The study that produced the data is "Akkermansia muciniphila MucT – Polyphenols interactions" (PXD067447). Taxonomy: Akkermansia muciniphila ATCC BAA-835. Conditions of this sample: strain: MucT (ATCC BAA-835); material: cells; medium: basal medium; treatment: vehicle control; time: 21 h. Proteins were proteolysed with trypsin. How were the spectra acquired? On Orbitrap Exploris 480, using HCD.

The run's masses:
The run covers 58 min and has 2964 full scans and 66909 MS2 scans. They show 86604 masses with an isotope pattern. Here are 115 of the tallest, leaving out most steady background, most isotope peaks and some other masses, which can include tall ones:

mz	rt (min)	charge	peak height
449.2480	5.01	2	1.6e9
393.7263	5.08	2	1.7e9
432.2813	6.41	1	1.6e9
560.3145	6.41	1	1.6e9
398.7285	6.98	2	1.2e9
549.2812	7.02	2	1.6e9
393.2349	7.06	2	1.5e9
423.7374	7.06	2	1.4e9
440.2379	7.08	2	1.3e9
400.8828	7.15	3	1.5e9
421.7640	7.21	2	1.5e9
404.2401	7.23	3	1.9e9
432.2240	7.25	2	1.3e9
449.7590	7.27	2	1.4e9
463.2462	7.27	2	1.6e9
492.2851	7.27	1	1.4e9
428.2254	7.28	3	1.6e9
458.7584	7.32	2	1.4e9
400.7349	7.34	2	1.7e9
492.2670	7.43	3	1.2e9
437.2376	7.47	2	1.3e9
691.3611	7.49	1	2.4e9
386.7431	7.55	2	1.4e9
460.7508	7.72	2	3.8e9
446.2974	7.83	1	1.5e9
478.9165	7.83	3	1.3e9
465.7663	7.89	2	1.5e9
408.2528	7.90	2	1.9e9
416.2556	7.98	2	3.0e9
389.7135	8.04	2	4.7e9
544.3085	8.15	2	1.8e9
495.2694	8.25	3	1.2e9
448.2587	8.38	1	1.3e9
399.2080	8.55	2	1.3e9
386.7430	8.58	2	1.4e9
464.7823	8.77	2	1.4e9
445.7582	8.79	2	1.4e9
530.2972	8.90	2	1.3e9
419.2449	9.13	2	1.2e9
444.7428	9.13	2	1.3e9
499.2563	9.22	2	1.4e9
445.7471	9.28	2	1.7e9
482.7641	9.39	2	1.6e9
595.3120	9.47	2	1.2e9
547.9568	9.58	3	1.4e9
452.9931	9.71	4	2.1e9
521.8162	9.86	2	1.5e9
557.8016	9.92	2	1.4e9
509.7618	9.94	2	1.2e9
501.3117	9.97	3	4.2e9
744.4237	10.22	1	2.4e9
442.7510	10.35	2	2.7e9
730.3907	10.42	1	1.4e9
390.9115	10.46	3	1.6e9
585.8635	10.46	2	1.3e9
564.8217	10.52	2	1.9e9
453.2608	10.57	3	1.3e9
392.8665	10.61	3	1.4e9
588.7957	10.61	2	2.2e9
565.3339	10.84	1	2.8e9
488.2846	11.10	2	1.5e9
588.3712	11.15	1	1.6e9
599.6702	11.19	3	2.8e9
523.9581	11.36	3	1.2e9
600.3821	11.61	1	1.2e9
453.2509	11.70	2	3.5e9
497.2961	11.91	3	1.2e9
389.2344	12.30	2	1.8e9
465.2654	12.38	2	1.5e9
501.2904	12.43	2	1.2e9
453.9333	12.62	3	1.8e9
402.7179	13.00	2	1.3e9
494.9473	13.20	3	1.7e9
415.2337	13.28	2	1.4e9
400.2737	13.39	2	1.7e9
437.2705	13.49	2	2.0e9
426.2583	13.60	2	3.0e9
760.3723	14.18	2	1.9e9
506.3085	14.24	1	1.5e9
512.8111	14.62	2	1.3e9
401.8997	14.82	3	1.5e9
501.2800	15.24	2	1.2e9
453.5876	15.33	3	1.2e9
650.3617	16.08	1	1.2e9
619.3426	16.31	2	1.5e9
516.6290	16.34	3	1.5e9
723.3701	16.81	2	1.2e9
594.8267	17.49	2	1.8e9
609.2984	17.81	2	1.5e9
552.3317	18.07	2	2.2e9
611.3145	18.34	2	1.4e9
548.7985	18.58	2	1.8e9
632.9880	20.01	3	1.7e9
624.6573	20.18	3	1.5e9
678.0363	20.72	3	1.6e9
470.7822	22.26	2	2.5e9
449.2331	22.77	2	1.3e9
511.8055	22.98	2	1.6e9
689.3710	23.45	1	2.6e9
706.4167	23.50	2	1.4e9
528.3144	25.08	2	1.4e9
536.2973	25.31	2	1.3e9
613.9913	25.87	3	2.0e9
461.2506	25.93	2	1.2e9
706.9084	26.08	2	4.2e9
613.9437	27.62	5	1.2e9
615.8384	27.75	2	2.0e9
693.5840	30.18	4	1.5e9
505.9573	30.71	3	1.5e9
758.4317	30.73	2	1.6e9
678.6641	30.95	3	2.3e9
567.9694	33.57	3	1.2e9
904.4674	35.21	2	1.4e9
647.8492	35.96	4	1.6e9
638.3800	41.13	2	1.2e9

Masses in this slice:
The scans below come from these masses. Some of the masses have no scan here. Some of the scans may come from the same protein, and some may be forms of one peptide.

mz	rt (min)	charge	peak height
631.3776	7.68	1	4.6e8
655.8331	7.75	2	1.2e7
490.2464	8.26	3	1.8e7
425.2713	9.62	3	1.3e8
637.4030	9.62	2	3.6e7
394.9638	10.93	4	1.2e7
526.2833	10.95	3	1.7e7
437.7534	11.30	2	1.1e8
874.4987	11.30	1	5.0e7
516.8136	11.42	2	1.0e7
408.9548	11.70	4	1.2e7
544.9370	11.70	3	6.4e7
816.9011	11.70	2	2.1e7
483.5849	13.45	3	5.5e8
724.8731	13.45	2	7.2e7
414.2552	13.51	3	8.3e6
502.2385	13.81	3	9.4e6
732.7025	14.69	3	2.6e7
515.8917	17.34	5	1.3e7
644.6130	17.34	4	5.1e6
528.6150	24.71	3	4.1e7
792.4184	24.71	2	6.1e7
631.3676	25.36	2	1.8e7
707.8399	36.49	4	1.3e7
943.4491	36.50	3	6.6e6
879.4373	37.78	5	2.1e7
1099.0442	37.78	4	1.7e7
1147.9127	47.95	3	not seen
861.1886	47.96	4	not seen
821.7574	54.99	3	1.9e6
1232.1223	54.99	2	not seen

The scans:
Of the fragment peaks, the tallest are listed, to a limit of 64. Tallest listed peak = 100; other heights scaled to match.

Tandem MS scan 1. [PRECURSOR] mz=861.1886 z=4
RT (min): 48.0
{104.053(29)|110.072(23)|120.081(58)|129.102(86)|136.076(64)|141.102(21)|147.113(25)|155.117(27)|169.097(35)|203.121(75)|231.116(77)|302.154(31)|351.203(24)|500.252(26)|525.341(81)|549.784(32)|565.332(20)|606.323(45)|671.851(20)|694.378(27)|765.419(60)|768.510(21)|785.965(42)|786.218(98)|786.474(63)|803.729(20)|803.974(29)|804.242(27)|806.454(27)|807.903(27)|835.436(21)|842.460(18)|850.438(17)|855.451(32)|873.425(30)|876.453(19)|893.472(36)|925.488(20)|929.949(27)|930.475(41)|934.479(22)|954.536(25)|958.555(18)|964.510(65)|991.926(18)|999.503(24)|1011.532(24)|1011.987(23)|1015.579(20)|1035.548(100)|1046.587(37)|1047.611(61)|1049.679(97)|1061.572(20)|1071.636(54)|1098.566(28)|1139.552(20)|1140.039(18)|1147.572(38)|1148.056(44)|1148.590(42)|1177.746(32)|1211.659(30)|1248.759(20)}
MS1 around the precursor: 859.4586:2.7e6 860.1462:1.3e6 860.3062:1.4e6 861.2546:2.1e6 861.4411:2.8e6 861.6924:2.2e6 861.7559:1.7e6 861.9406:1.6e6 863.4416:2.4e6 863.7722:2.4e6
Top hit: KLFHQETDVLMNTGMLYSNAIAAQAETLGFK (high, 99%)
Protein: Glycoside hydrolase family 57 (Amuc_1868, B2UN71)
Marked peaks: [(1035.55, "y10"), (129.10, "y1-H2O"), (964.51, "y9"), (136.08, "imm(Y)"), (765.42, "y7"), (120.08, "imm(F)"), (606.32, "b10++"), (1147.57, "b20++"), (893.47, "y8"), (549.78, "b9++"), (302.15, "internal GML"), (873.43, "b15++"), (1211.66, "b10"), (104.05, "imm(M)"), (1098.57, "b9"), (807.90, "b14++"), (929.95, "b16++"), (694.38, "y6"), (500.25, "b8++"), (147.11, "y1"), (999.50, "b8"), (351.20, "y3"), (110.07, "imm(H)"), (934.48, "y18-NH3++"), (565.33, "y5"), (671.85, "b11++"), (876.45, "y8-NH3"), (850.44, "b23+++")]

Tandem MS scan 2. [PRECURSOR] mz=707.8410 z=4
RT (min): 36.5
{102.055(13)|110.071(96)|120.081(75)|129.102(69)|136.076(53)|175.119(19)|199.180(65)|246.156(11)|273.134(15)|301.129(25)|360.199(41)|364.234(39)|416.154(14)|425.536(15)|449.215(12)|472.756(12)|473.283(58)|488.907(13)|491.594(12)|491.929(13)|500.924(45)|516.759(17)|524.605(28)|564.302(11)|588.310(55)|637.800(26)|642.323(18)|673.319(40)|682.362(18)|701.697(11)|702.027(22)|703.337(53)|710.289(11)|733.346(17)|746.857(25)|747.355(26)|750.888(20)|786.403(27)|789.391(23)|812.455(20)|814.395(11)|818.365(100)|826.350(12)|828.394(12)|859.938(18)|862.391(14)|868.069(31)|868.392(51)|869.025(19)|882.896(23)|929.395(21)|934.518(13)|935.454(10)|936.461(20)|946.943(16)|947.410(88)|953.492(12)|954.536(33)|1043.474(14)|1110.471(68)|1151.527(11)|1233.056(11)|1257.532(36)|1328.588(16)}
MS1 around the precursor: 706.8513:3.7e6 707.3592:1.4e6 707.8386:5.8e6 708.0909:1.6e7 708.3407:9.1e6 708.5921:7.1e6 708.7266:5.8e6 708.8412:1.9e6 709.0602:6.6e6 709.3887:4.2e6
Top hit: LIHYDFFKIGEHAFYEDDDLNAR (high, 99%)
Protein: Glycoside hydrolase family 57 (Amuc_1868, B2UN71)
Marked peaks: [(818.37, "y7"), (110.07, "imm(H)"), (947.41, "y8"), (120.08, "imm(F)"), (1110.47, "y9"), (199.18, "a2"), (473.28, "y4"), (588.31, "y5"), (136.08, "imm(Y)"), (703.34, "y6"), (500.92, "b12+++"), (360.20, "y3"), (364.23, "b3"), (1257.53, "y10"), (524.61, "b13+++"), (786.40, "b13++"), (301.13, "internal HY"), (789.39, "b6"), (882.90, "y15++"), (929.40, "y8-H2O"), (936.46, "b7"), (750.89, "b12++"), (175.12, "y1"), (682.36, "b11++"), (859.94, "b14++"), (642.32, "b5"), (946.94, "y16++"), (273.13, "internal HY-CO"), (416.15, "internal HYD"), (102.06, "imm(E)"), (826.35, "y14++"), (1151.53, "y19++"), (246.16, "y2"), (1233.06, "y20++")]

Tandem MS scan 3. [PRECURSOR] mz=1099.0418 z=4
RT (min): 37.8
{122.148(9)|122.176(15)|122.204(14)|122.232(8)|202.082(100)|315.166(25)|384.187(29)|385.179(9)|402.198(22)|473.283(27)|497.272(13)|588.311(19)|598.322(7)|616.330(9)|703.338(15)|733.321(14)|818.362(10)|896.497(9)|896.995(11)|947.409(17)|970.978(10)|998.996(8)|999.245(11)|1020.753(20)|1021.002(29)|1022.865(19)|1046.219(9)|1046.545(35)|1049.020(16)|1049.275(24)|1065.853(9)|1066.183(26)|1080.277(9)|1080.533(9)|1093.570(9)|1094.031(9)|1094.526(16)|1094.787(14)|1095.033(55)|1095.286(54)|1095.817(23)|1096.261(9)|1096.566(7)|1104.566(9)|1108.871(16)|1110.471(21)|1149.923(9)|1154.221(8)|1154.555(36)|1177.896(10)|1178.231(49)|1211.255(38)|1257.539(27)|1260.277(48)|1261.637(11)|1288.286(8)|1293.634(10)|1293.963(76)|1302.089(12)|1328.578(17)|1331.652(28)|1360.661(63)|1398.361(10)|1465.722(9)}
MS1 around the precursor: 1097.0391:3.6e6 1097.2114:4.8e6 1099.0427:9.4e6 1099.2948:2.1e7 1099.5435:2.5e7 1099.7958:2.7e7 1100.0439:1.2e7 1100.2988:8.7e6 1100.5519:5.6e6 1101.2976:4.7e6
Against scan 2, this peptide measures about 1564.80 Da heavier. The peaks in common include scan 2's y4, y5, y6, y7, y8, y9 and y10. Moved by the same mass, divided by the ion's charge: scan 2's b13+++ to 1046.22 (b27+++ here).
Top hit: SNISLTFVAHQPNRLIHYDFFKIGEHAFYEDDDLNAR (high, 99%)
Protein: Glycoside hydrolase family 57 (Amuc_1868, B2UN71)
Marked peaks: [(202.08, "b2"), (1095.03, "precursor-NH3++++ M+1"), (1095.29, "precursor-NH3++++ M+2"), (384.19, "b4-H2O"), (473.28, "y4"), (1257.54, "y10"), (1066.18, "y26+++ M+1"), (315.17, "b3"), (402.20, "b4"), (1110.47, "y9"), (588.31, "y5"), (947.41, "y8"), (1328.58, "y11"), (703.34, "y6"), (1094.79, "precursor-NH3++++"), (733.32, "y12++"), (497.27, "b5-H2O"), (897.00, "b16++ M+1"), (818.36, "y7"), (1177.90, "y29+++"), (1293.63, "y32+++"), (1046.22, "b27+++"), (1065.85, "y26+++"), (896.50, "b16++"), (616.33, "b6"), (1154.22, "y28+++"), (598.32, "b6-H2O")]

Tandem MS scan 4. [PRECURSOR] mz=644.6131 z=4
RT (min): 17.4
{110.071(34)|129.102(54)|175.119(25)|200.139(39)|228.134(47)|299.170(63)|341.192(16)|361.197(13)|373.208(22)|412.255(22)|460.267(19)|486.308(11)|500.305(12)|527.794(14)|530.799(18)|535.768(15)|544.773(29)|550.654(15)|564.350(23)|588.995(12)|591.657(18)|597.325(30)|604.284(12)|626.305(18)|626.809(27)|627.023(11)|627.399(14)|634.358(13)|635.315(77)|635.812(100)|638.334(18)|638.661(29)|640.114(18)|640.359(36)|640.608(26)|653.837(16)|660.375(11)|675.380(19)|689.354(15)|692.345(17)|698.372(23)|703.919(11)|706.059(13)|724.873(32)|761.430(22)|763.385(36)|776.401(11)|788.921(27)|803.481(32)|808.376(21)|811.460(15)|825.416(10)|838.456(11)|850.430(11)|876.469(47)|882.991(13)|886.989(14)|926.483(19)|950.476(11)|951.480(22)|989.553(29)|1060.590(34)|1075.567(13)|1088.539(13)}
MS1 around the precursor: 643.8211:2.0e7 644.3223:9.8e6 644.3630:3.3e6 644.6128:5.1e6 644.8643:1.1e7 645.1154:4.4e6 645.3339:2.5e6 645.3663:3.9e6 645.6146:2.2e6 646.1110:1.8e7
Top hit: IYRLEKPVKAAHDKDLTHVWR (high, 99%)
Protein: Glycoside hydrolase family 57 (Amuc_1868, B2UN71)
Marked peaks: [(299.17, "y4++"), (200.14, "internal KA"), (640.36, "precursor-NH3++++"), (110.07, "imm(H)"), (724.87, "y12++"), (803.48, "b6"), (597.33, "y4"), (788.92, "y13++"), (640.61, "precursor-NH3++++ M+1"), (175.12, "y1"), (698.37, "y5"), (564.35, "b9++"), (761.43, "b13++"), (460.27, "y3"), (926.48, "y7"), (675.38, "b5"), (591.66, "y15+++"), (640.11, "precursor-H2O++++"), (653.84, "y10++"), (689.35, "y11++"), (550.65, "b14+++"), (811.46, "y6"), (886.99, "y15++"), (527.79, "y8++"), (882.99, "b15++"), (634.36, "y16+++"), (361.20, "y2"), (706.06, "b18+++"), (589.00, "b15+++"), (500.31, "b8++"), (838.46, "y14++"), (660.38, "b17+++"), (703.92, "b12++")]

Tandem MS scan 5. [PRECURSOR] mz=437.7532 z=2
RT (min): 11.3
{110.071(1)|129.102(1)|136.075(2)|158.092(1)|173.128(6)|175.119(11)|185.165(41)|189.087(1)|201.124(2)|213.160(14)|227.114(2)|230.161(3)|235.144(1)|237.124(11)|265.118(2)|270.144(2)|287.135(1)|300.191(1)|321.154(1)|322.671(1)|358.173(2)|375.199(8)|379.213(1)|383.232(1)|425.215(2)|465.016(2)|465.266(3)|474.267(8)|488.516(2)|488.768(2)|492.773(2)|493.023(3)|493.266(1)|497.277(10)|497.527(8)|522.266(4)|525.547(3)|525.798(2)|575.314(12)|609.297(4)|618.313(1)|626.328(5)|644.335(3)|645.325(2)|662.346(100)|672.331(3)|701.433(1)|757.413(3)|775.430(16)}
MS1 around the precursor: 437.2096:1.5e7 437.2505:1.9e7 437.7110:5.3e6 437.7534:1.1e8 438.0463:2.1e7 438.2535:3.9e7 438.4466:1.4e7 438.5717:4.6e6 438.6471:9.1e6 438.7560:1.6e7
Top hit: VLSTVAER (high, 99%)
Protein: Glycoside hydrolase family 57 (Amuc_1868, B2UN71)
Marked peaks: [(662.35, "y6"), (185.17, "a2"), (775.43, "y7"), (213.16, "b2"), (575.31, "y5"), (175.12, "y1"), (474.27, "y4"), (375.20, "y3"), (173.13, "internal LS-CO"), (644.34, "y6-H2O"), (757.41, "y7-H2O"), (358.17, "y3-NH3"), (645.33, "y6-NH3"), (201.12, "internal LS"), (322.67, "y6-H2O++"), (300.19, "b3"), (379.21, "y7-H2O++"), (189.09, "internal ST"), (287.14, "y2-NH3"), (383.23, "b4-H2O"), (158.09, "y1-NH3")]

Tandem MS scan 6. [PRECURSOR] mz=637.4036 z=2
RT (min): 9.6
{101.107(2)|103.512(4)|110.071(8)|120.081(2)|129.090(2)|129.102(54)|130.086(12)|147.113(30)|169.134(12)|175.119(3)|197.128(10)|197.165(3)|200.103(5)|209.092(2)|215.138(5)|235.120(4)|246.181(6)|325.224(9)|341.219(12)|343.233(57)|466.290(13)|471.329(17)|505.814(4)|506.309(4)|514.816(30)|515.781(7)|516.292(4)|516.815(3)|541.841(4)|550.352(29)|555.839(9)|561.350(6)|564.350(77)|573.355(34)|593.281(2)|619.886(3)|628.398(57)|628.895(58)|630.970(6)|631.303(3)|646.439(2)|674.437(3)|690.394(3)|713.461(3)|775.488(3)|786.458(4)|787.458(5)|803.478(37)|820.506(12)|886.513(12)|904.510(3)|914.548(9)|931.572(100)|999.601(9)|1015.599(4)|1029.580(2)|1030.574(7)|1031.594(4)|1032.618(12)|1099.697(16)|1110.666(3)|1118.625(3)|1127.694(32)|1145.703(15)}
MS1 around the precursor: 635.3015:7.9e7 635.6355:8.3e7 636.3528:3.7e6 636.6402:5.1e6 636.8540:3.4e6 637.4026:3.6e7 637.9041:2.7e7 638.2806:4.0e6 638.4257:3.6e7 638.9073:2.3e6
Top hit: KIYRLEKPVK (high, 99%)
Protein: Glycoside hydrolase family 57 (Amuc_1868, B2UN71)
Marked peaks: [(931.57, "b7"), (564.35, "b9++"), (628.90, "precursor-NH3++"), (343.23, "y3"), (628.40, "precursor-H2O++"), (129.10, "y1-H2O"), (803.48, "b6"), (573.36, "y9++"), (1127.69, "b9"), (147.11, "y1"), (514.82, "b8++"), (471.33, "y4"), (1099.70, "a9"), (1145.70, "y9"), (466.29, "b7++"), (169.13, "internal PV-CO"), (130.09, "y1-NH3"), (1032.62, "y8"), (197.13, "internal PV"), (325.22, "y3-H2O"), (914.55, "b7-NH3"), (555.84, "b9-NH3++"), (246.18, "y2"), (561.35, "b4"), (1015.60, "y8-NH3"), (505.81, "b8-H2O++"), (786.46, "b6-NH3"), (775.49, "a6"), (674.44, "b5"), (516.82, "y8++"), (713.46, "y6"), (1110.67, "b9-NH3"), (101.11, "a1"), (646.44, "a5")]

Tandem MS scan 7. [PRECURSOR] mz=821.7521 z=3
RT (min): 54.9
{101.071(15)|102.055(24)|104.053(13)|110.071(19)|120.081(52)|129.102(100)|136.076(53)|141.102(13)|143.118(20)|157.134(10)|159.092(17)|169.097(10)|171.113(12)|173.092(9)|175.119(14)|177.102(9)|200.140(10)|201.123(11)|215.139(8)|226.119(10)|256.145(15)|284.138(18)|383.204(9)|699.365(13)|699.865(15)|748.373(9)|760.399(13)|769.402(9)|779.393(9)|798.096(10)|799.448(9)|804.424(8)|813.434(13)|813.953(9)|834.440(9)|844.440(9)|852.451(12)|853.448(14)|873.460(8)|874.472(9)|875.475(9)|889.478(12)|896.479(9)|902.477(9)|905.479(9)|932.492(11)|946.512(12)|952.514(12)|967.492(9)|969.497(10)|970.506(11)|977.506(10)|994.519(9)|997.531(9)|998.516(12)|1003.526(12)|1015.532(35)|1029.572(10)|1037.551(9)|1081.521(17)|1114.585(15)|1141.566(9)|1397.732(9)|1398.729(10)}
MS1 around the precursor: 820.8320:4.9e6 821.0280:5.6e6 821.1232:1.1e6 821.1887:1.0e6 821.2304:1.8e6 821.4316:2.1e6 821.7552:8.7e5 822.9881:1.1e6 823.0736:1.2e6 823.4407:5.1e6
Top hit: GFTSNEVFLAPWVYNTTTIFR (fairly high, 90%)
Protein: Glycoside hydrolase family 57 (Amuc_1868, B2UN71)
Marked peaks: [(136.08, "imm(Y)"), (120.08, "imm(F)"), (1015.53, "y8"), (102.06, "imm(E)"), (159.09, "imm(W)"), (699.87, "y11++ M+1"), (1114.59, "y9"), (175.12, "y1"), (699.37, "y11++"), (852.45, "y7"), (970.51, "y16-NH3++"), (1398.73, "y11 M+1"), (834.44, "y7-H2O"), (905.48, "y15-H2O++"), (1397.73, "y11"), (177.10, "a2")]

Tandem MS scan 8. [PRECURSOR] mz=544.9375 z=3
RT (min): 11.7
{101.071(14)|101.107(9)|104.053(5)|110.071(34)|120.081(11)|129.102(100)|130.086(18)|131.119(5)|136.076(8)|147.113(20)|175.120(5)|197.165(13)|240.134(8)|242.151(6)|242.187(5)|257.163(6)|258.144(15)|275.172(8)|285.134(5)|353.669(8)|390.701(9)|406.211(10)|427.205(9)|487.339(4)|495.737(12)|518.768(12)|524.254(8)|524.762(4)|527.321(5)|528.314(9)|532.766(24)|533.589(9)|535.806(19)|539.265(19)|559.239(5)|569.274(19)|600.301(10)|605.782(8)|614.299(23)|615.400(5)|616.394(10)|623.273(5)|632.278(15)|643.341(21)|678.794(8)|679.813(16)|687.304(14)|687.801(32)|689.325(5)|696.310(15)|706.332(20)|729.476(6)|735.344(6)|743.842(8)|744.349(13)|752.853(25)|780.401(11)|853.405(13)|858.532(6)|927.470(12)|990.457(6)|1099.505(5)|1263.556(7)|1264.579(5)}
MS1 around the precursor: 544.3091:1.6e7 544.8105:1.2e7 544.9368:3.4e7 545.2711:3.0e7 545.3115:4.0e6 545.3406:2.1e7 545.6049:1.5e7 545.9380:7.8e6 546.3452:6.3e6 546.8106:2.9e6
Top hit: KLQSADHFHYMQK (high, 99%)
Protein: Glycoside hydrolase family 57 (Amuc_1868, B2UN71)
Marked peaks: [(129.10, "y1-H2O"), (110.07, "imm(H)"), (687.80, "y11-NH3++"), (752.85, "y12++"), (532.77, "b9++"), (614.30, "b10++"), (643.34, "b6"), (706.33, "y5"), (147.11, "y1"), (569.27, "y4"), (539.27, "precursor-NH3+++"), (130.09, "y1-NH3"), (679.81, "b11++"), (696.31, "y11++"), (632.28, "y10++"), (258.14, "y2-NH3"), (687.30, "y11-H2O++"), (101.07, "imm(Q)"), (744.35, "y12-NH3++"), (853.41, "y6"), (927.47, "b8"), (495.74, "y7++"), (780.40, "b7"), (120.08, "imm(F)"), (406.21, "y3"), (528.31, "b5"), (427.21, "y6++"), (390.70, "b7++"), (101.11, "a1"), (136.08, "imm(Y)"), (743.84, "b12++"), (605.78, "b10-NH3++"), (353.67, "y5++"), (275.17, "y2"), (524.25, "b9-NH3++"), (1263.56, "y10"), (990.46, "y7"), (242.15, "internal LQ"), (257.16, "y2-H2O"), (735.34, "b12-NH3++"), (285.13, "internal HF"), (623.27, "y10-H2O++"), (104.05, "imm(M)"), (242.19, "b2")]

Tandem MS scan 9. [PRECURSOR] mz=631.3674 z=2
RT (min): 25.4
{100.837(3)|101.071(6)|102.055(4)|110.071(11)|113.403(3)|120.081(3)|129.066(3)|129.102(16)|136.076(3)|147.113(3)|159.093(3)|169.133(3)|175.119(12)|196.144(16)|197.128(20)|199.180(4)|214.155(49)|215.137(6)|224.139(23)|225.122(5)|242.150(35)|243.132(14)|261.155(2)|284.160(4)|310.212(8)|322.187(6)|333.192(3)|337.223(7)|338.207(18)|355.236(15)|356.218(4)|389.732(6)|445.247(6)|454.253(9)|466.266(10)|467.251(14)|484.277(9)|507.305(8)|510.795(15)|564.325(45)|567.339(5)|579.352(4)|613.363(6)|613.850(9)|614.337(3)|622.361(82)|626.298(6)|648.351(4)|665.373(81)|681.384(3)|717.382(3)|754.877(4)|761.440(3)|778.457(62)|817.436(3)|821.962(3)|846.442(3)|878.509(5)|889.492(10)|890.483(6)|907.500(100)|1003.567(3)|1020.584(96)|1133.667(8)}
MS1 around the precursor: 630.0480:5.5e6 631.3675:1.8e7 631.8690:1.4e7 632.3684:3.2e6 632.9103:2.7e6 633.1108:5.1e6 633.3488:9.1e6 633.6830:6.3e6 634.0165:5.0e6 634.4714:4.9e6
Top hit: QLIELTGGKFR (high, 99%)
Protein: Glycoside hydrolase family 57 (Amuc_1868, B2UN71)
Marked peaks: [(907.50, "y8"), (1020.58, "y9"), (622.36, "precursor-H2O++"), (665.37, "y6"), (778.46, "y7"), (214.16, "a2"), (564.33, "y5"), (242.15, "b2"), (224.14, "b2-H2O"), (197.13, "internal LT-H2O"), (338.21, "b3-NH3"), (355.24, "b3"), (510.80, "y9++"), (243.13, "internal IE"), (467.25, "b4-NH3"), (175.12, "y1"), (889.49, "y8-H2O"), (466.27, "b4-H2O"), (454.25, "y8++"), (484.28, "b4"), (1133.67, "y10"), (507.31, "y4"), (337.22, "b3-H2O"), (445.25, "y8-H2O++"), (215.14, "internal LT"), (101.07, "a1"), (322.19, "y2"), (389.73, "y7++"), (567.34, "y10++"), (225.12, "b2-NH3"), (579.35, "b5-H2O"), (356.22, "internal LIE"), (102.06, "imm(E)"), (648.35, "y6-NH3"), (120.08, "imm(F)"), (333.19, "y6++"), (1003.57, "y9-NH3"), (681.38, "b6-NH3")]

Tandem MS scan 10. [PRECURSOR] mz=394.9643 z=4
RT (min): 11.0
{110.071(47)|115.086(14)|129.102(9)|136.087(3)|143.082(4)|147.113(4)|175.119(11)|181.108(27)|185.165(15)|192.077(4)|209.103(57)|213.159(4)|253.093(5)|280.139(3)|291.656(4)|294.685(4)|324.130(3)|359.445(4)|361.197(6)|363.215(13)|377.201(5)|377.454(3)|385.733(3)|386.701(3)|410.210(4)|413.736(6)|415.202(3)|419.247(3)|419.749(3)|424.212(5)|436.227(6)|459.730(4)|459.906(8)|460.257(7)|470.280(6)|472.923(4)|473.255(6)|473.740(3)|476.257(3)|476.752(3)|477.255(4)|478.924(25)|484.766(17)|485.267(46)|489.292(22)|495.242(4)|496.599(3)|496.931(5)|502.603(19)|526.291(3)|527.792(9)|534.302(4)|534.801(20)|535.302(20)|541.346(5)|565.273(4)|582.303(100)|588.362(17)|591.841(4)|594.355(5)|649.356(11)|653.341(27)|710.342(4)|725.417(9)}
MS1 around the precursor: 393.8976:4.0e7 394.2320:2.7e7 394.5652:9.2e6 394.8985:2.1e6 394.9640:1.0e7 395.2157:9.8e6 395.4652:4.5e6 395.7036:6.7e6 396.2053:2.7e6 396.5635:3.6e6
Top hit: AAHDKDLTHVWRK (high, 99%)
Protein: Glycoside hydrolase family 57 (Amuc_1868, B2UN71)
Marked peaks: [(110.07, "imm(H)"), (478.92, "y11+++"), (489.29, "y3"), (502.60, "y12+++"), (588.36, "y4"), (115.09, "a2"), (363.22, "y5++"), (649.36, "y10++"), (129.10, "y1-H2O"), (725.42, "y5"), (527.79, "y8++"), (413.74, "y6++"), (470.28, "y7++"), (377.20, "y12++++"), (147.11, "y1"), (294.69, "y4++"), (359.45, "y11++++"), (495.24, "b9++"), (591.84, "y9++"), (143.08, "b2"), (324.13, "internal AHD"), (377.45, "y12++++ M+1"), (280.14, "b3")]

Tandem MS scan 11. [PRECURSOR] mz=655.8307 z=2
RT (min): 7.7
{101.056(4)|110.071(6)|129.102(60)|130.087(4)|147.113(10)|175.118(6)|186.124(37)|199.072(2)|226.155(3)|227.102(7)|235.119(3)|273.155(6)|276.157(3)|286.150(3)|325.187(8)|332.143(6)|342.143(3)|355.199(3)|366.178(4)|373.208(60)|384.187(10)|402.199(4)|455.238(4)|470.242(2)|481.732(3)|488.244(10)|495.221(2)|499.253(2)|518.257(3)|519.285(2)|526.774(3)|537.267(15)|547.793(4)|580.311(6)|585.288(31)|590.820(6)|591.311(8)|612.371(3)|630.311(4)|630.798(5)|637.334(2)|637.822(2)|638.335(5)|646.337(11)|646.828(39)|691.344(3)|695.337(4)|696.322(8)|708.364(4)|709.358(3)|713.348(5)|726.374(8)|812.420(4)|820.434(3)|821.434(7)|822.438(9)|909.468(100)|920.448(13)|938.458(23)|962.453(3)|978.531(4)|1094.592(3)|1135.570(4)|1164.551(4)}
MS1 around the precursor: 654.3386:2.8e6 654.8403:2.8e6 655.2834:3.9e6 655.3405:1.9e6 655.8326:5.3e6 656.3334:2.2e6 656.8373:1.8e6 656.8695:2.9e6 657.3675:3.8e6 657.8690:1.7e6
Top hit: ESGKPVQPDPEK (high, 99%)
Protein: Glycoside hydrolase family 57 (Amuc_1868, B2UN71)
Marked peaks: [(909.47, "y8"), (129.10, "y1-H2O"), (373.21, "y3"), (646.83, "precursor-H2O++"), (186.12, "internal GK"), (585.29, "y5"), (938.46, "b9"), (537.27, "internal PVQPD"), (920.45, "b9-H2O"), (384.19, "b4-H2O"), (147.11, "y1"), (591.31, "y11++"), (696.32, "y6-NH3"), (325.19, "internal PVQ"), (726.37, "b7"), (227.10, "internal PE"), (273.16, "internal SGK"), (580.31, "b6-H2O"), (713.35, "y6"), (455.24, "y8++"), (695.34, "y6-H2O"), (708.36, "b7-H2O"), (547.79, "y10++"), (402.20, "b4"), (812.42, "y7"), (1164.55, "b11"), (130.09, "y1-NH3"), (709.36, "b7-NH3"), (355.20, "y3-H2O"), (1094.59, "y10"), (518.26, "b10++"), (226.16, "internal KP"), (276.16, "y2"), (199.07, "b2-H2O"), (519.29, "y9++"), (499.25, "b5")]

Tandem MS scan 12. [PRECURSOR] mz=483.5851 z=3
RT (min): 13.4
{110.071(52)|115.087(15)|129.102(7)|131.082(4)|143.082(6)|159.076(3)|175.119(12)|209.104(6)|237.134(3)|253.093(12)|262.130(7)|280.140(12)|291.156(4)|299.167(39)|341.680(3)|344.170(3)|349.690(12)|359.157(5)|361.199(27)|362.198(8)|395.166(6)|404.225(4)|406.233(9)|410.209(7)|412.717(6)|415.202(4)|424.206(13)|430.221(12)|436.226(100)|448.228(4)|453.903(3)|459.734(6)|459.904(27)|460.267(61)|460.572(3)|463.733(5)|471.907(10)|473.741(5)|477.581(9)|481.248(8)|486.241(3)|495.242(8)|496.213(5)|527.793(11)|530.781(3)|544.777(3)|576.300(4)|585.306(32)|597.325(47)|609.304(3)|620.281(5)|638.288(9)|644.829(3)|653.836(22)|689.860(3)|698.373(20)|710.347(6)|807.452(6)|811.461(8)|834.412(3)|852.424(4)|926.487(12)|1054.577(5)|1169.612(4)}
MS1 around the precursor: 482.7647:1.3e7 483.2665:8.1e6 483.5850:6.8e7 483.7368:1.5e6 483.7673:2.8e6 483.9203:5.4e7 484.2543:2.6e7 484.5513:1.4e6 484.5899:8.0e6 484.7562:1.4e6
Compared with scan 10, this peptide measures about 128.09 Da lighter. The peaks in common include that scan's b2, b3 and b9++. Moved by the same mass, divided by the ion's charge: scan 10's y3 to 361.20 (y2 here), y4 to 460.27 (y3 here), y5 to 597.33 (y4 here), y5++ to 299.17 (y4++ here), y6++ to 349.69 (y5++ here).
Top hit: AAHDKDLTHVWR (high, 99%)
Protein: Glycoside hydrolase family 57 (Amuc_1868, B2UN71)
Marked peaks: [(436.23, "y10+++"), (460.27, "y3"), (110.07, "imm(H)"), (597.33, "y4"), (299.17, "y4++"), (585.31, "y9++"), (459.90, "y11+++"), (361.20, "y2"), (653.84, "y10++"), (698.37, "y5"), (115.09, "a2"), (349.69, "y5++"), (926.49, "y7"), (280.14, "b3"), (253.09, "internal HD"), (175.12, "y1"), (527.79, "y8++"), (638.29, "b6"), (406.23, "y6++"), (477.58, "precursor-H2O+++"), (495.24, "b9++"), (811.46, "y6"), (395.17, "b4"), (209.10, "internal AH"), (143.08, "b2"), (620.28, "b6-H2O"), (1054.58, "y8"), (496.21, "internal HDKD"), (359.16, "internal DKD"), (1169.61, "y9"), (576.30, "y9-H2O++"), (852.42, "b8"), (486.24, "b9-H2O++"), (344.17, "y2-NH3"), (544.78, "b10++"), (237.13, "internal HV"), (644.83, "y10-H2O++"), (834.41, "b8-H2O")]

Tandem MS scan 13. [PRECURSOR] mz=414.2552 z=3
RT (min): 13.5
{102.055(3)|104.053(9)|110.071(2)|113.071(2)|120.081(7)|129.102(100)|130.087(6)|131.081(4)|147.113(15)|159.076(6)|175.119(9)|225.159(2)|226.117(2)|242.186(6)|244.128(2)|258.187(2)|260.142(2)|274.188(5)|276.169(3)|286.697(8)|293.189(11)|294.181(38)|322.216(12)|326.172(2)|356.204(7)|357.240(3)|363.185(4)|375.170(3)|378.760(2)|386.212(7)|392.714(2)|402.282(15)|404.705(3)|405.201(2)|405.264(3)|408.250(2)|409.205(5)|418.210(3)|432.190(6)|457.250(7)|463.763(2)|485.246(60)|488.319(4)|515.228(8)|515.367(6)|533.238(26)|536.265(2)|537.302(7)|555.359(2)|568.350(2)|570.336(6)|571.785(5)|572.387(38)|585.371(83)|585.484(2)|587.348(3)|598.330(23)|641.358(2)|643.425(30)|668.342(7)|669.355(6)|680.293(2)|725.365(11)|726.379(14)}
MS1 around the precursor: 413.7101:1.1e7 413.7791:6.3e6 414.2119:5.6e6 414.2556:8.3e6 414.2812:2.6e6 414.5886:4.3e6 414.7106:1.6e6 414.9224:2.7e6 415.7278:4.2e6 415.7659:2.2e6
Top hit: NALADLQIRVK (fairly high, 90%)
Protein: Glycoside hydrolase family 57 (Amuc_1868, B2UN71)
Marked peaks: [(129.10, "y1-H2O"), (643.43, "y5"), (147.11, "y1"), (402.28, "y3"), (726.38, "b7"), (322.22, "y5++"), (130.09, "y1-NH3"), (515.37, "y4"), (258.19, "y4++"), (408.25, "precursor-H2O+++"), (378.76, "y6++")]

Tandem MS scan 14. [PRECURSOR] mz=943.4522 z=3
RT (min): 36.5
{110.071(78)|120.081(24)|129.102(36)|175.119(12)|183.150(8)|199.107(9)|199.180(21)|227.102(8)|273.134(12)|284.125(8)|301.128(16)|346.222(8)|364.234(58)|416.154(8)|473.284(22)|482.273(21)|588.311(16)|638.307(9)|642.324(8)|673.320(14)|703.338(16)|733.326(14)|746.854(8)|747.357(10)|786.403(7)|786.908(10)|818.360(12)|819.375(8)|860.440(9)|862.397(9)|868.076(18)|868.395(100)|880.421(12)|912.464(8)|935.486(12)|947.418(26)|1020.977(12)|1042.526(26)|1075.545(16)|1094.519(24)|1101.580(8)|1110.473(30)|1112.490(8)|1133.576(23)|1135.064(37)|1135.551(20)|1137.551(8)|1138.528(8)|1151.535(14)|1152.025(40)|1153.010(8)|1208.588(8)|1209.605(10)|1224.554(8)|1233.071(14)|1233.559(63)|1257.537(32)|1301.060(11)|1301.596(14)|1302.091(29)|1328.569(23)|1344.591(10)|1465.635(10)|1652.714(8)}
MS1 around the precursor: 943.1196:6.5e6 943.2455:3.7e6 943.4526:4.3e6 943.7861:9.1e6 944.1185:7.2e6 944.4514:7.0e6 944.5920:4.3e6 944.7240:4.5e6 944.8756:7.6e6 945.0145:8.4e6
Same neutral mass as scan 2, in a different charge state and at about the same time. Shared peaks include scan 2's y5, y6, y7, y8, y9, y10, y19++ and y20++.
Top hit: LIHYDFFKIGEHAFYEDDDLNAR (high, 99%)
Protein: Glycoside hydrolase family 57 (Amuc_1868, B2UN71)
Marked peaks: [(110.07, "imm(H)"), (364.23, "b3"), (1257.54, "y10"), (1110.47, "y9"), (1302.09, "y21++ M+1"), (947.42, "y8"), (120.08, "imm(F)"), (1328.57, "y11"), (473.28, "y4"), (199.18, "a2"), (703.34, "y6"), (588.31, "y5"), (1233.07, "y20++"), (1151.54, "y19++"), (1301.60, "y21++"), (733.33, "y12++"), (818.36, "y7"), (175.12, "y1"), (1465.64, "y12"), (786.91, "b13++ M+1"), (1224.55, "y20-NH3++"), (346.22, "b3-H2O"), (416.15, "internal HYD"), (642.32, "b5"), (1112.49, "b18-NH3++"), (786.40, "b13++")]

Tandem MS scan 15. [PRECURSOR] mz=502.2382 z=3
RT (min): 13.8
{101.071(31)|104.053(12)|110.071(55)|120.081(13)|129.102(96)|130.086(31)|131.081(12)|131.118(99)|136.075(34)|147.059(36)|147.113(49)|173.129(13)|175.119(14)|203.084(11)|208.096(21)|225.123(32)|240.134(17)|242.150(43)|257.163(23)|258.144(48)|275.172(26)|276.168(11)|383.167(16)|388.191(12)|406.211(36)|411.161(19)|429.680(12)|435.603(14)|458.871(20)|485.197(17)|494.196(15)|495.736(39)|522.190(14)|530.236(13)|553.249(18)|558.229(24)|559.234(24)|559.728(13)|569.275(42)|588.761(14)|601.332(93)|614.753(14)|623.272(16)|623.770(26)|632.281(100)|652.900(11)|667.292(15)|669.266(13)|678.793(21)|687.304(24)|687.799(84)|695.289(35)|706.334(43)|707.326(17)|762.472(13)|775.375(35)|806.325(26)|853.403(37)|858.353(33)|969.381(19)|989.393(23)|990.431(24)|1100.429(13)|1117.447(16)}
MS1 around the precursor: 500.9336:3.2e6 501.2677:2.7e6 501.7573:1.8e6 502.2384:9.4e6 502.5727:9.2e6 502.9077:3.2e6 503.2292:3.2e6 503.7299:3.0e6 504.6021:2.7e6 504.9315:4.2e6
Against scan 8, the neutral mass is about 128.10 Da lighter. Recurring here: scan 8's y1, y2, y3, y4, y5, y6, y7++ and y10++.
Top hit: LQSADHFHYMQK (high, 99%)
Protein: Glycoside hydrolase family 57 (Amuc_1868, B2UN71)
Marked peaks: [(632.28, "y10++"), (129.10, "y1-H2O"), (687.80, "y11-NH3++"), (110.07, "imm(H)"), (147.11, "y1"), (258.14, "y2-NH3"), (242.15, "b2"), (706.33, "y5"), (569.28, "y4"), (495.74, "y7++"), (853.40, "y6"), (406.21, "y3"), (136.08, "imm(Y)"), (225.12, "b2-NH3"), (101.07, "imm(Q)"), (130.09, "y1-NH3"), (275.17, "y2"), (623.77, "y10-NH3++"), (687.30, "y11-H2O++"), (257.16, "y2-H2O"), (411.16, "internal SADH"), (553.25, "y8++"), (623.27, "y10-H2O++"), (588.76, "y9++"), (120.08, "imm(F)"), (104.05, "imm(M)")]

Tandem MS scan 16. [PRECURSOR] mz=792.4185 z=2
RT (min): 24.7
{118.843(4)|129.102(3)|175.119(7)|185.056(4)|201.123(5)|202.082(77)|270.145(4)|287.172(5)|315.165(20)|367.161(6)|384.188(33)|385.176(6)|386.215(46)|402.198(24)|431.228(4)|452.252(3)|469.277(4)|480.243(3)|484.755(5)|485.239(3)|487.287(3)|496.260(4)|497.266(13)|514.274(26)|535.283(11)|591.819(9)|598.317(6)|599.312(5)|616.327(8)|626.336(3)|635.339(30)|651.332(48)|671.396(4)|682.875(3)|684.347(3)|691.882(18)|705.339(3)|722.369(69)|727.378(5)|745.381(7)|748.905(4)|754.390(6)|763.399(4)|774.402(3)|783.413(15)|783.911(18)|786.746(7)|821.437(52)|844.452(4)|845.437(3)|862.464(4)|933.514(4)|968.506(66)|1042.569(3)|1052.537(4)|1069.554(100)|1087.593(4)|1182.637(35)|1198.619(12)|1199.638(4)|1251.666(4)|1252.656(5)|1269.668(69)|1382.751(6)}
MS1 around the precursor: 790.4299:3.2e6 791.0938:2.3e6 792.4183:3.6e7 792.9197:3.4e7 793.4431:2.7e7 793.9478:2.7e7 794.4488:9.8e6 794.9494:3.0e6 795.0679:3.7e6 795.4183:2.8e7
Relative to scan 3, this peptide measures about 2809.32 Da lighter. The peaks in common include scan 3's b2, b3, b4 and b6.
Top hit: SNISLTFVAHQPNR (high, 99%)
Protein: Glycoside hydrolase family 57 (Amuc_1868, B2UN71)
Marked peaks: [(1069.55, "y9"), (202.08, "b2"), (722.37, "y6"), (1269.67, "y11"), (968.51, "y8"), (821.44, "y7"), (651.33, "y5"), (386.22, "y3"), (1182.64, "y10"), (384.19, "b4-H2O"), (635.34, "y11++"), (514.27, "y4"), (402.20, "b4"), (315.17, "b3"), (691.88, "y12++"), (783.91, "precursor-NH3++"), (783.41, "precursor-H2O++"), (1198.62, "b11"), (535.28, "y9++"), (591.82, "y10++"), (616.33, "b6"), (745.38, "b7-H2O"), (175.12, "y1"), (1382.75, "y12"), (385.18, "b4-NH3"), (598.32, "b6-H2O"), (201.12, "internal IS"), (484.76, "y8++"), (287.17, "a3"), (748.91, "y13++"), (862.46, "b8"), (1251.67, "y11-H2O"), (496.26, "y4-H2O"), (185.06, "b2-NH3"), (763.40, "b7"), (844.45, "b8-H2O"), (626.34, "y11-H2O++"), (682.88, "y12-H2O++"), (845.44, "b8-NH3"), (705.34, "y6-NH3")]

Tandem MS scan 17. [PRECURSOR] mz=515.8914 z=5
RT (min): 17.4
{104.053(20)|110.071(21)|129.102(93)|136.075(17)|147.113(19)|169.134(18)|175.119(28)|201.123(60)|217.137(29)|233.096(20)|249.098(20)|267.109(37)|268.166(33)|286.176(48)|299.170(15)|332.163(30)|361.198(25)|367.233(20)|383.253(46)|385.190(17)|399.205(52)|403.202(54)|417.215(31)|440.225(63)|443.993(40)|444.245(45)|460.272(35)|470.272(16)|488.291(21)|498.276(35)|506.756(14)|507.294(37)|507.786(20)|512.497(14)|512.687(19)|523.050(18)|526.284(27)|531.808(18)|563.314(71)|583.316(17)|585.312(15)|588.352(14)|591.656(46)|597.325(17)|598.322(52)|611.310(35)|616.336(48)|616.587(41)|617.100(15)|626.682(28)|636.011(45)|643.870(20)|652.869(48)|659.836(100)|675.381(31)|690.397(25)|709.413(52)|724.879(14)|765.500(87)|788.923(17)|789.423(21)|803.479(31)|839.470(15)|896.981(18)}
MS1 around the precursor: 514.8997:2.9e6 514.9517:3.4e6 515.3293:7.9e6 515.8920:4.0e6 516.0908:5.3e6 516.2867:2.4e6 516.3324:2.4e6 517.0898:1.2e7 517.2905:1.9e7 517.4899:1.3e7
The same neutral mass as scan 4, in a different charge state and at about the same time. The peaks in common include scan 4's y1, y2, y3, y4, y4++, y12++, y13++ and y15+++.
Top hit: IYRLEKPVKAAHDKDLTHVWR (high, 99%)
Protein: Glycoside hydrolase family 57 (Amuc_1868, B2UN71)
Marked peaks: [(591.66, "y15+++"), (460.27, "y3"), (675.38, "b5"), (803.48, "b6"), (175.12, "y1"), (626.68, "b16+++"), (526.28, "y13+++"), (361.20, "y2"), (789.42, "y13++ M+1"), (110.07, "imm(H)"), (136.08, "imm(Y)"), (597.33, "y4"), (788.92, "y13++"), (299.17, "y4++"), (585.31, "y9++"), (724.88, "y12++")]

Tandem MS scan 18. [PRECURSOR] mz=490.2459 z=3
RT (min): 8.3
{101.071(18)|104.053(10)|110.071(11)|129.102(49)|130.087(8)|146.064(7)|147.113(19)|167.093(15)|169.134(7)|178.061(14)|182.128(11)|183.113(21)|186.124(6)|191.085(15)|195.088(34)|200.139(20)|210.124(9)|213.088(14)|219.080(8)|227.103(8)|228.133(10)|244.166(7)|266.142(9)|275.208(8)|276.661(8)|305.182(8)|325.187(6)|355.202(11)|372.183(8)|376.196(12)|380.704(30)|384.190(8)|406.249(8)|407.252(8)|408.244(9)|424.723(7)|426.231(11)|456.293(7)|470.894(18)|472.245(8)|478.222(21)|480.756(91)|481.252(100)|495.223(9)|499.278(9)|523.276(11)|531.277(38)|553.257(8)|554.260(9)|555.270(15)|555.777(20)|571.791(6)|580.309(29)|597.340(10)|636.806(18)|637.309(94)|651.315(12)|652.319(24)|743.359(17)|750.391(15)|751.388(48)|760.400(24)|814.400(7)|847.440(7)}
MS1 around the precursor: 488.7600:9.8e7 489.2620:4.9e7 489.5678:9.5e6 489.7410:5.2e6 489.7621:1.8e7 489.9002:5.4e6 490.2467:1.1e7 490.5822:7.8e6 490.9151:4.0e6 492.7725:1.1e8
Relative to scan 11, the neutral mass is about 158.07 Da heavier. Shifted by that mass: scan 11's y1 to 305.18 (y3 here), y3 to 531.28 (y5 here), y5 to 743.36 (y7 here).
Top hit: ESGKPVQPDPEKAS (low, 60%)
Protein: Glycoside hydrolase family 57 (Amuc_1868, B2UN71), if the peptide is right
Marked peaks: [(531.28, "y5"), (580.31, "b6-H2O"), (101.07, "imm(Q)"), (743.36, "y7"), (266.14, "y5++"), (384.19, "b4-H2O"), (305.18, "y3"), (372.18, "y7++")]

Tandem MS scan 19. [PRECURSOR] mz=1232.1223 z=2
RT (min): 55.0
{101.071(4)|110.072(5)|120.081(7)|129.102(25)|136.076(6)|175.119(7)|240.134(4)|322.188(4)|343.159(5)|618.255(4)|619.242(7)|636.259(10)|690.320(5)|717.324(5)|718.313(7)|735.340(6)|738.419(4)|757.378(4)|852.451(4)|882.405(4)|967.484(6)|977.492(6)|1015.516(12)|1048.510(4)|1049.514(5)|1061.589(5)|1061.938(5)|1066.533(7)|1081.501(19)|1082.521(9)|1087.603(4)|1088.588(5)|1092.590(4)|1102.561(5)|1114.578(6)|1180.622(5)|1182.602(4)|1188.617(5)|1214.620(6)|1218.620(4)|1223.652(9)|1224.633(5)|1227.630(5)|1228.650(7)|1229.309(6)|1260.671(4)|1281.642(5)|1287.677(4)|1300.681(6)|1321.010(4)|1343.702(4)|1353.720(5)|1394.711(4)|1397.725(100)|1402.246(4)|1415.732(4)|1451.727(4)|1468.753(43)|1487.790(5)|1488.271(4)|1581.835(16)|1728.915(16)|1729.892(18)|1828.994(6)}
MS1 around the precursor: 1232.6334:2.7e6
The same neutral mass as scan 7, at another charge and at about the same time. Recurring here: scan 7's y1, y7, y8, y9 and y11.
Top hit: GFTSNEVFLAPWVYNTTTIFR (high, 99%)
Protein: Glycoside hydrolase family 57 (Amuc_1868, B2UN71)
Marked peaks: [(1397.73, "y11"), (1468.75, "y12"), (1581.84, "y13"), (1728.92, "y14"), (1015.52, "y8"), (636.26, "b6"), (1066.53, "b10"), (718.31, "b7-NH3"), (619.24, "b6-NH3"), (175.12, "y1"), (120.08, "imm(F)"), (977.49, "b9-H2O"), (1114.58, "y9"), (1300.68, "y10"), (735.34, "b7"), (136.08, "imm(Y)"), (717.32, "b7-H2O"), (343.16, "internal NEV"), (1049.51, "b10-NH3"), (1451.73, "y12-NH3"), (618.26, "b6-H2O"), (852.45, "y7"), (1048.51, "b10-H2O"), (322.19, "y2"), (738.42, "y6"), (882.41, "b8")]

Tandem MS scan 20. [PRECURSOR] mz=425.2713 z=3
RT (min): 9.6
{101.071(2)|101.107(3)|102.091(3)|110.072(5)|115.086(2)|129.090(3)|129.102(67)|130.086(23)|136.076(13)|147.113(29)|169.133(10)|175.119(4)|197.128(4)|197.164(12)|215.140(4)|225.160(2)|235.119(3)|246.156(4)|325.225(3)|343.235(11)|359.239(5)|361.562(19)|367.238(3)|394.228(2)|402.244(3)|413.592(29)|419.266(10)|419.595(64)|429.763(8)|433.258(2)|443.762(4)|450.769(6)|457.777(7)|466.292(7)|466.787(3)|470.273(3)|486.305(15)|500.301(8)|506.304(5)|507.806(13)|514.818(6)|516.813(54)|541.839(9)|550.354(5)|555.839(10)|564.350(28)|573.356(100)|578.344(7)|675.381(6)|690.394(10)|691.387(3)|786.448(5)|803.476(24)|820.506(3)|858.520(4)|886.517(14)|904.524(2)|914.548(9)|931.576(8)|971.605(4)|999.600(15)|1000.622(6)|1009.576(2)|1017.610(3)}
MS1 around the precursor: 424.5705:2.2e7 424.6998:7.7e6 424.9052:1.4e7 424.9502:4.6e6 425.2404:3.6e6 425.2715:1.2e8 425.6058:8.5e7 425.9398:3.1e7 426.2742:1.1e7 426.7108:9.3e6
The same neutral mass as scan 6, in a different charge state and at about the same time. The peaks in common include that scan's b7, b7++, b8++, b9++, y1, y3, y8++ and y9++.
Top hit: KIYRLEKPVK (high, 99%)
Protein: Glycoside hydrolase family 57 (Amuc_1868, B2UN71)
Marked peaks: [(573.36, "y9++"), (129.10, "y1-H2O"), (419.60, "precursor-NH3+++"), (516.81, "y8++"), (147.11, "y1"), (564.35, "b9++"), (803.48, "b6"), (130.09, "y1-NH3"), (136.08, "imm(Y)"), (507.81, "y8-H2O++"), (343.24, "y3"), (555.84, "b9-NH3++"), (419.27, "precursor-H2O+++"), (169.13, "internal PV-CO"), (914.55, "b7-NH3"), (931.58, "b7"), (457.78, "b7-NH3++"), (466.29, "b7++"), (514.82, "b8++"), (506.30, "b8-NH3++"), (786.45, "b6-NH3"), (197.13, "internal PV"), (101.11, "a1"), (325.23, "y3-H2O"), (402.24, "b6++"), (225.16, "b2-NH3"), (433.26, "internal IYR")]

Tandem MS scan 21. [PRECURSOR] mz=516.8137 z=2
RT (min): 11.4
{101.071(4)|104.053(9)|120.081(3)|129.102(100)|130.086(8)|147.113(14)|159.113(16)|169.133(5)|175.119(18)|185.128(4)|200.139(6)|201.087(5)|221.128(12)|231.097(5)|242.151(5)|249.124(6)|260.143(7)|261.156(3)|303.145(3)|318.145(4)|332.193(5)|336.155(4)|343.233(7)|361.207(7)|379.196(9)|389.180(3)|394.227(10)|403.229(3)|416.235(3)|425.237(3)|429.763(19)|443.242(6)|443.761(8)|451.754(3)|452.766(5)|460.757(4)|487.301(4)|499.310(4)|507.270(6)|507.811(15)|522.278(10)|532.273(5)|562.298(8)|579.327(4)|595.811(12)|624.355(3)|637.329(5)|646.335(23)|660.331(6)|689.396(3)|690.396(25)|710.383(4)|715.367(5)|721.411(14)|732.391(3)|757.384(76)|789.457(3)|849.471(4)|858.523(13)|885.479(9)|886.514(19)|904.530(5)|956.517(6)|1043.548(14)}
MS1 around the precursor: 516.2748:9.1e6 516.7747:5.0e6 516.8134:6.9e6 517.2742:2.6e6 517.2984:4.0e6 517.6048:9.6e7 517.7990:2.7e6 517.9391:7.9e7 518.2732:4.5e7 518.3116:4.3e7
Relative to scan 20, the neutral mass is about 241.18 Da lighter. Shared peaks include scan 20's y1 and y3. Moved by the same mass, divided by the ion's charge: that scan's b6 to 562.30 (b4 here), b7 to 690.40 (b5 here), b8++ to 394.23 (b6++ here), b9++ to 443.76 (b7++ here).
Top hit: YRLEKPVK (fairly high, 90%)
Protein: Glycoside hydrolase family 57 (Amuc_1868, B2UN71)
Marked peaks: [(129.10, "y1-H2O"), (690.40, "b5"), (886.51, "b7"), (507.81, "precursor-H2O++"), (147.11, "y1"), (858.52, "a7"), (394.23, "b6++"), (443.76, "b7++"), (562.30, "b4"), (130.09, "y1-NH3"), (343.23, "y3"), (303.15, "b2-NH3")]

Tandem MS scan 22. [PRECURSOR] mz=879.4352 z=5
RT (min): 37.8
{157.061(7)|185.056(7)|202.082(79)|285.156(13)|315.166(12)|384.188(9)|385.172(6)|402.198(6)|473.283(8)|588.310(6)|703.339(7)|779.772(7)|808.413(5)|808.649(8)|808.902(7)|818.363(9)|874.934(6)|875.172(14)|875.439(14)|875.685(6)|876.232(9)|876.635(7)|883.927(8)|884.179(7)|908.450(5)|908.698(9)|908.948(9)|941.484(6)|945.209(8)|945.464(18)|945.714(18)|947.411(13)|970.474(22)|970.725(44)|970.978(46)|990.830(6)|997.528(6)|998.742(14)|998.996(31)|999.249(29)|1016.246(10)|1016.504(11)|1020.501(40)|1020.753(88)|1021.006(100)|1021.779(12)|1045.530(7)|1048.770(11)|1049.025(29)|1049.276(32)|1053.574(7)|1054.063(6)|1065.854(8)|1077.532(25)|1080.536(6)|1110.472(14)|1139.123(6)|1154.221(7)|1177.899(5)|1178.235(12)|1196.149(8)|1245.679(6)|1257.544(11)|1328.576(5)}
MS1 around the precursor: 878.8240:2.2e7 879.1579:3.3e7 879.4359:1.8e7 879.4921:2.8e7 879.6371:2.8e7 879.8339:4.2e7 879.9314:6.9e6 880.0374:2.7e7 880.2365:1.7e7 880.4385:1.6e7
Same neutral mass as scan 3, in a different charge state and at about the same time. Shared peaks include that scan's y7, y8, y9, y10, y11, y26+++, y28+++ and y29+++.
Top hit: SNISLTFVAHQPNRLIHYDFFKIGEHAFYEDDDLNAR (fairly high, 90%)
Protein: Glycoside hydrolase family 57 (Amuc_1868, B2UN71)
Marked peaks: [(202.08, "b2"), (1110.47, "y9"), (947.41, "y8"), (315.17, "b3"), (1178.24, "y29+++ M+1"), (1257.54, "y10"), (384.19, "b4-H2O"), (818.36, "y7"), (1065.85, "y26+++"), (473.28, "y4"), (185.06, "b2-NH3"), (1154.22, "y28+++"), (703.34, "y6"), (402.20, "b4"), (385.17, "b4-NH3"), (588.31, "y5"), (1328.58, "y11"), (1177.90, "y29+++")]

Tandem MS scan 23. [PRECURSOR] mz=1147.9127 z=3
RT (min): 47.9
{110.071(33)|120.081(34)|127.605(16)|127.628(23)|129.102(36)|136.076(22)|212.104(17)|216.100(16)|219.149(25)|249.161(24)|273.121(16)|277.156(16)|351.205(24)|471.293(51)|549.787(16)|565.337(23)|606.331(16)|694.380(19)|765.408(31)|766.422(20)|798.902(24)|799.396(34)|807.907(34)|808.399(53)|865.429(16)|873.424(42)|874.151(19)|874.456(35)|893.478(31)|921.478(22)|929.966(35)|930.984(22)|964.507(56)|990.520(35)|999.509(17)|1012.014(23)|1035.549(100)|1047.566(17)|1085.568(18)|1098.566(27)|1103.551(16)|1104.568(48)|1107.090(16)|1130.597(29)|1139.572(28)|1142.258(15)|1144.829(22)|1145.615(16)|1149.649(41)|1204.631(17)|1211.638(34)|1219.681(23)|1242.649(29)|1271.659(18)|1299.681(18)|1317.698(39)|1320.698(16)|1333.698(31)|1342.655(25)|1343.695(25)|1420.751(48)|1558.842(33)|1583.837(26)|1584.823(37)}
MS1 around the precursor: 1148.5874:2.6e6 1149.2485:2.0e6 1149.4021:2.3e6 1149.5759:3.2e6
Same neutral mass as scan 1, at another charge and at about the same time. Shared peaks include that scan's b16++, y3, y5, y6, y7, y8, y9 and y10.
Top hit: KLFHQETDVLMNTGMLYSNAIAAQAETLGFK (high, 99%)
Protein: Glycoside hydrolase family 57 (Amuc_1868, B2UN71)
Marked peaks: [(1035.55, "y10"), (964.51, "y9"), (1420.75, "y14"), (873.42, "b15++"), (129.10, "y1-H2O"), (929.97, "b16++"), (120.08, "imm(F)"), (1211.64, "b10"), (807.91, "b14++"), (799.40, "b14-NH3++"), (110.07, "imm(H)"), (765.41, "y7"), (1333.70, "y13"), (893.48, "y8"), (1098.57, "b9"), (1583.84, "y15"), (798.90, "b14-H2O++"), (351.21, "y3"), (1219.68, "y12"), (565.34, "y5"), (136.08, "imm(Y)"), (694.38, "y6"), (999.51, "b8"), (277.16, "y2-NH3"), (216.10, "internal NT"), (606.33, "b10++"), (549.79, "b9++"), (273.12, "internal NTG"), (1142.26, "precursor-NH3+++")]

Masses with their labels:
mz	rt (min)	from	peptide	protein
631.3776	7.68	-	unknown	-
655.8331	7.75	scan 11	ESGKPVQPDPEK	Glycoside hydrolase family 57 (B2UN71)
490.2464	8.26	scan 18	ESGKPVQPDPEKAS (uncertain)	Glycoside hydrolase family 57 (B2UN71), if the peptide is right
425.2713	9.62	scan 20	KIYRLEKPVK	Glycoside hydrolase family 57 (B2UN71)
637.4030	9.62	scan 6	KIYRLEKPVK	Glycoside hydrolase family 57 (B2UN71)
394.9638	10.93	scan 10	AAHDKDLTHVWRK	Glycoside hydrolase family 57 (B2UN71)
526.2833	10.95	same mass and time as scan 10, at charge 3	AAHDKDLTHVWRK	Glycoside hydrolase family 57 (B2UN71)
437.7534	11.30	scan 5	VLSTVAER	Glycoside hydrolase family 57 (B2UN71)
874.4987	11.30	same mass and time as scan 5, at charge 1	VLSTVAER	Glycoside hydrolase family 57 (B2UN71)
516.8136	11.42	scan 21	YRLEKPVK	Glycoside hydrolase family 57 (B2UN71)
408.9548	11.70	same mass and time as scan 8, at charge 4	KLQSADHFHYMQK	Glycoside hydrolase family 57 (B2UN71)
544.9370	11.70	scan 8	KLQSADHFHYMQK	Glycoside hydrolase family 57 (B2UN71)
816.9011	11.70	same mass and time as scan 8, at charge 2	KLQSADHFHYMQK	Glycoside hydrolase family 57 (B2UN71)
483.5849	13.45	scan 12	AAHDKDLTHVWR	Glycoside hydrolase family 57 (B2UN71)
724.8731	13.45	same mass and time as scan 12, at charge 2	AAHDKDLTHVWR	Glycoside hydrolase family 57 (B2UN71)
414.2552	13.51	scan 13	NALADLQIRVK	Glycoside hydrolase family 57 (B2UN71)
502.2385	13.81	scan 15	LQSADHFHYMQK	Glycoside hydrolase family 57 (B2UN71)
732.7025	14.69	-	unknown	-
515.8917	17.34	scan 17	IYRLEKPVKAAHDKDLTHVWR	Glycoside hydrolase family 57 (B2UN71)
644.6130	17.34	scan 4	IYRLEKPVKAAHDKDLTHVWR	Glycoside hydrolase family 57 (B2UN71)
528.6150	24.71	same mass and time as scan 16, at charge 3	SNISLTFVAHQPNR	Glycoside hydrolase family 57 (B2UN71)
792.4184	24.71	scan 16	SNISLTFVAHQPNR	Glycoside hydrolase family 57 (B2UN71)
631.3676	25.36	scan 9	QLIELTGGKFR	Glycoside hydrolase family 57 (B2UN71)
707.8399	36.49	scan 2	LIHYDFFKIGEHAFYEDDDLNAR	Glycoside hydrolase family 57 (B2UN71)
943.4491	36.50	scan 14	LIHYDFFKIGEHAFYEDDDLNAR	Glycoside hydrolase family 57 (B2UN71)
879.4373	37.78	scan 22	SNISLTFVAHQPNRLIHYDFFKIGEHAFYEDDDLNAR	Glycoside hydrolase family 57 (B2UN71)
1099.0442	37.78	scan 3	SNISLTFVAHQPNRLIHYDFFKIGEHAFYEDDDLNAR	Glycoside hydrolase family 57 (B2UN71)
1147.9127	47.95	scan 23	KLFHQETDVLMNTGMLYSNAIAAQAETLGFK	Glycoside hydrolase family 57 (B2UN71)
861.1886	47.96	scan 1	KLFHQETDVLMNTGMLYSNAIAAQAETLGFK	Glycoside hydrolase family 57 (B2UN71)
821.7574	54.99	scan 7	GFTSNEVFLAPWVYNTTTIFR	Glycoside hydrolase family 57 (B2UN71)
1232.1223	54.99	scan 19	GFTSNEVFLAPWVYNTTTIFR	Glycoside hydrolase family 57 (B2UN71)

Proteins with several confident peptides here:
- Scans 1, 2, 3, 4, 5, 6, 7, 8, 9, 10, 11, 12, 13, 14, 15, 16, 17, 19, 20, 21, 22 and 23: 16 peptides of Glycoside hydrolase family 57 (Amuc_1868, B2UN71). These scans cover residues 2-46, 57-67, 133-163, 176-196, 317-351, 370-380 and 382-393 of its 395 residues. Scan 18 may belong here too.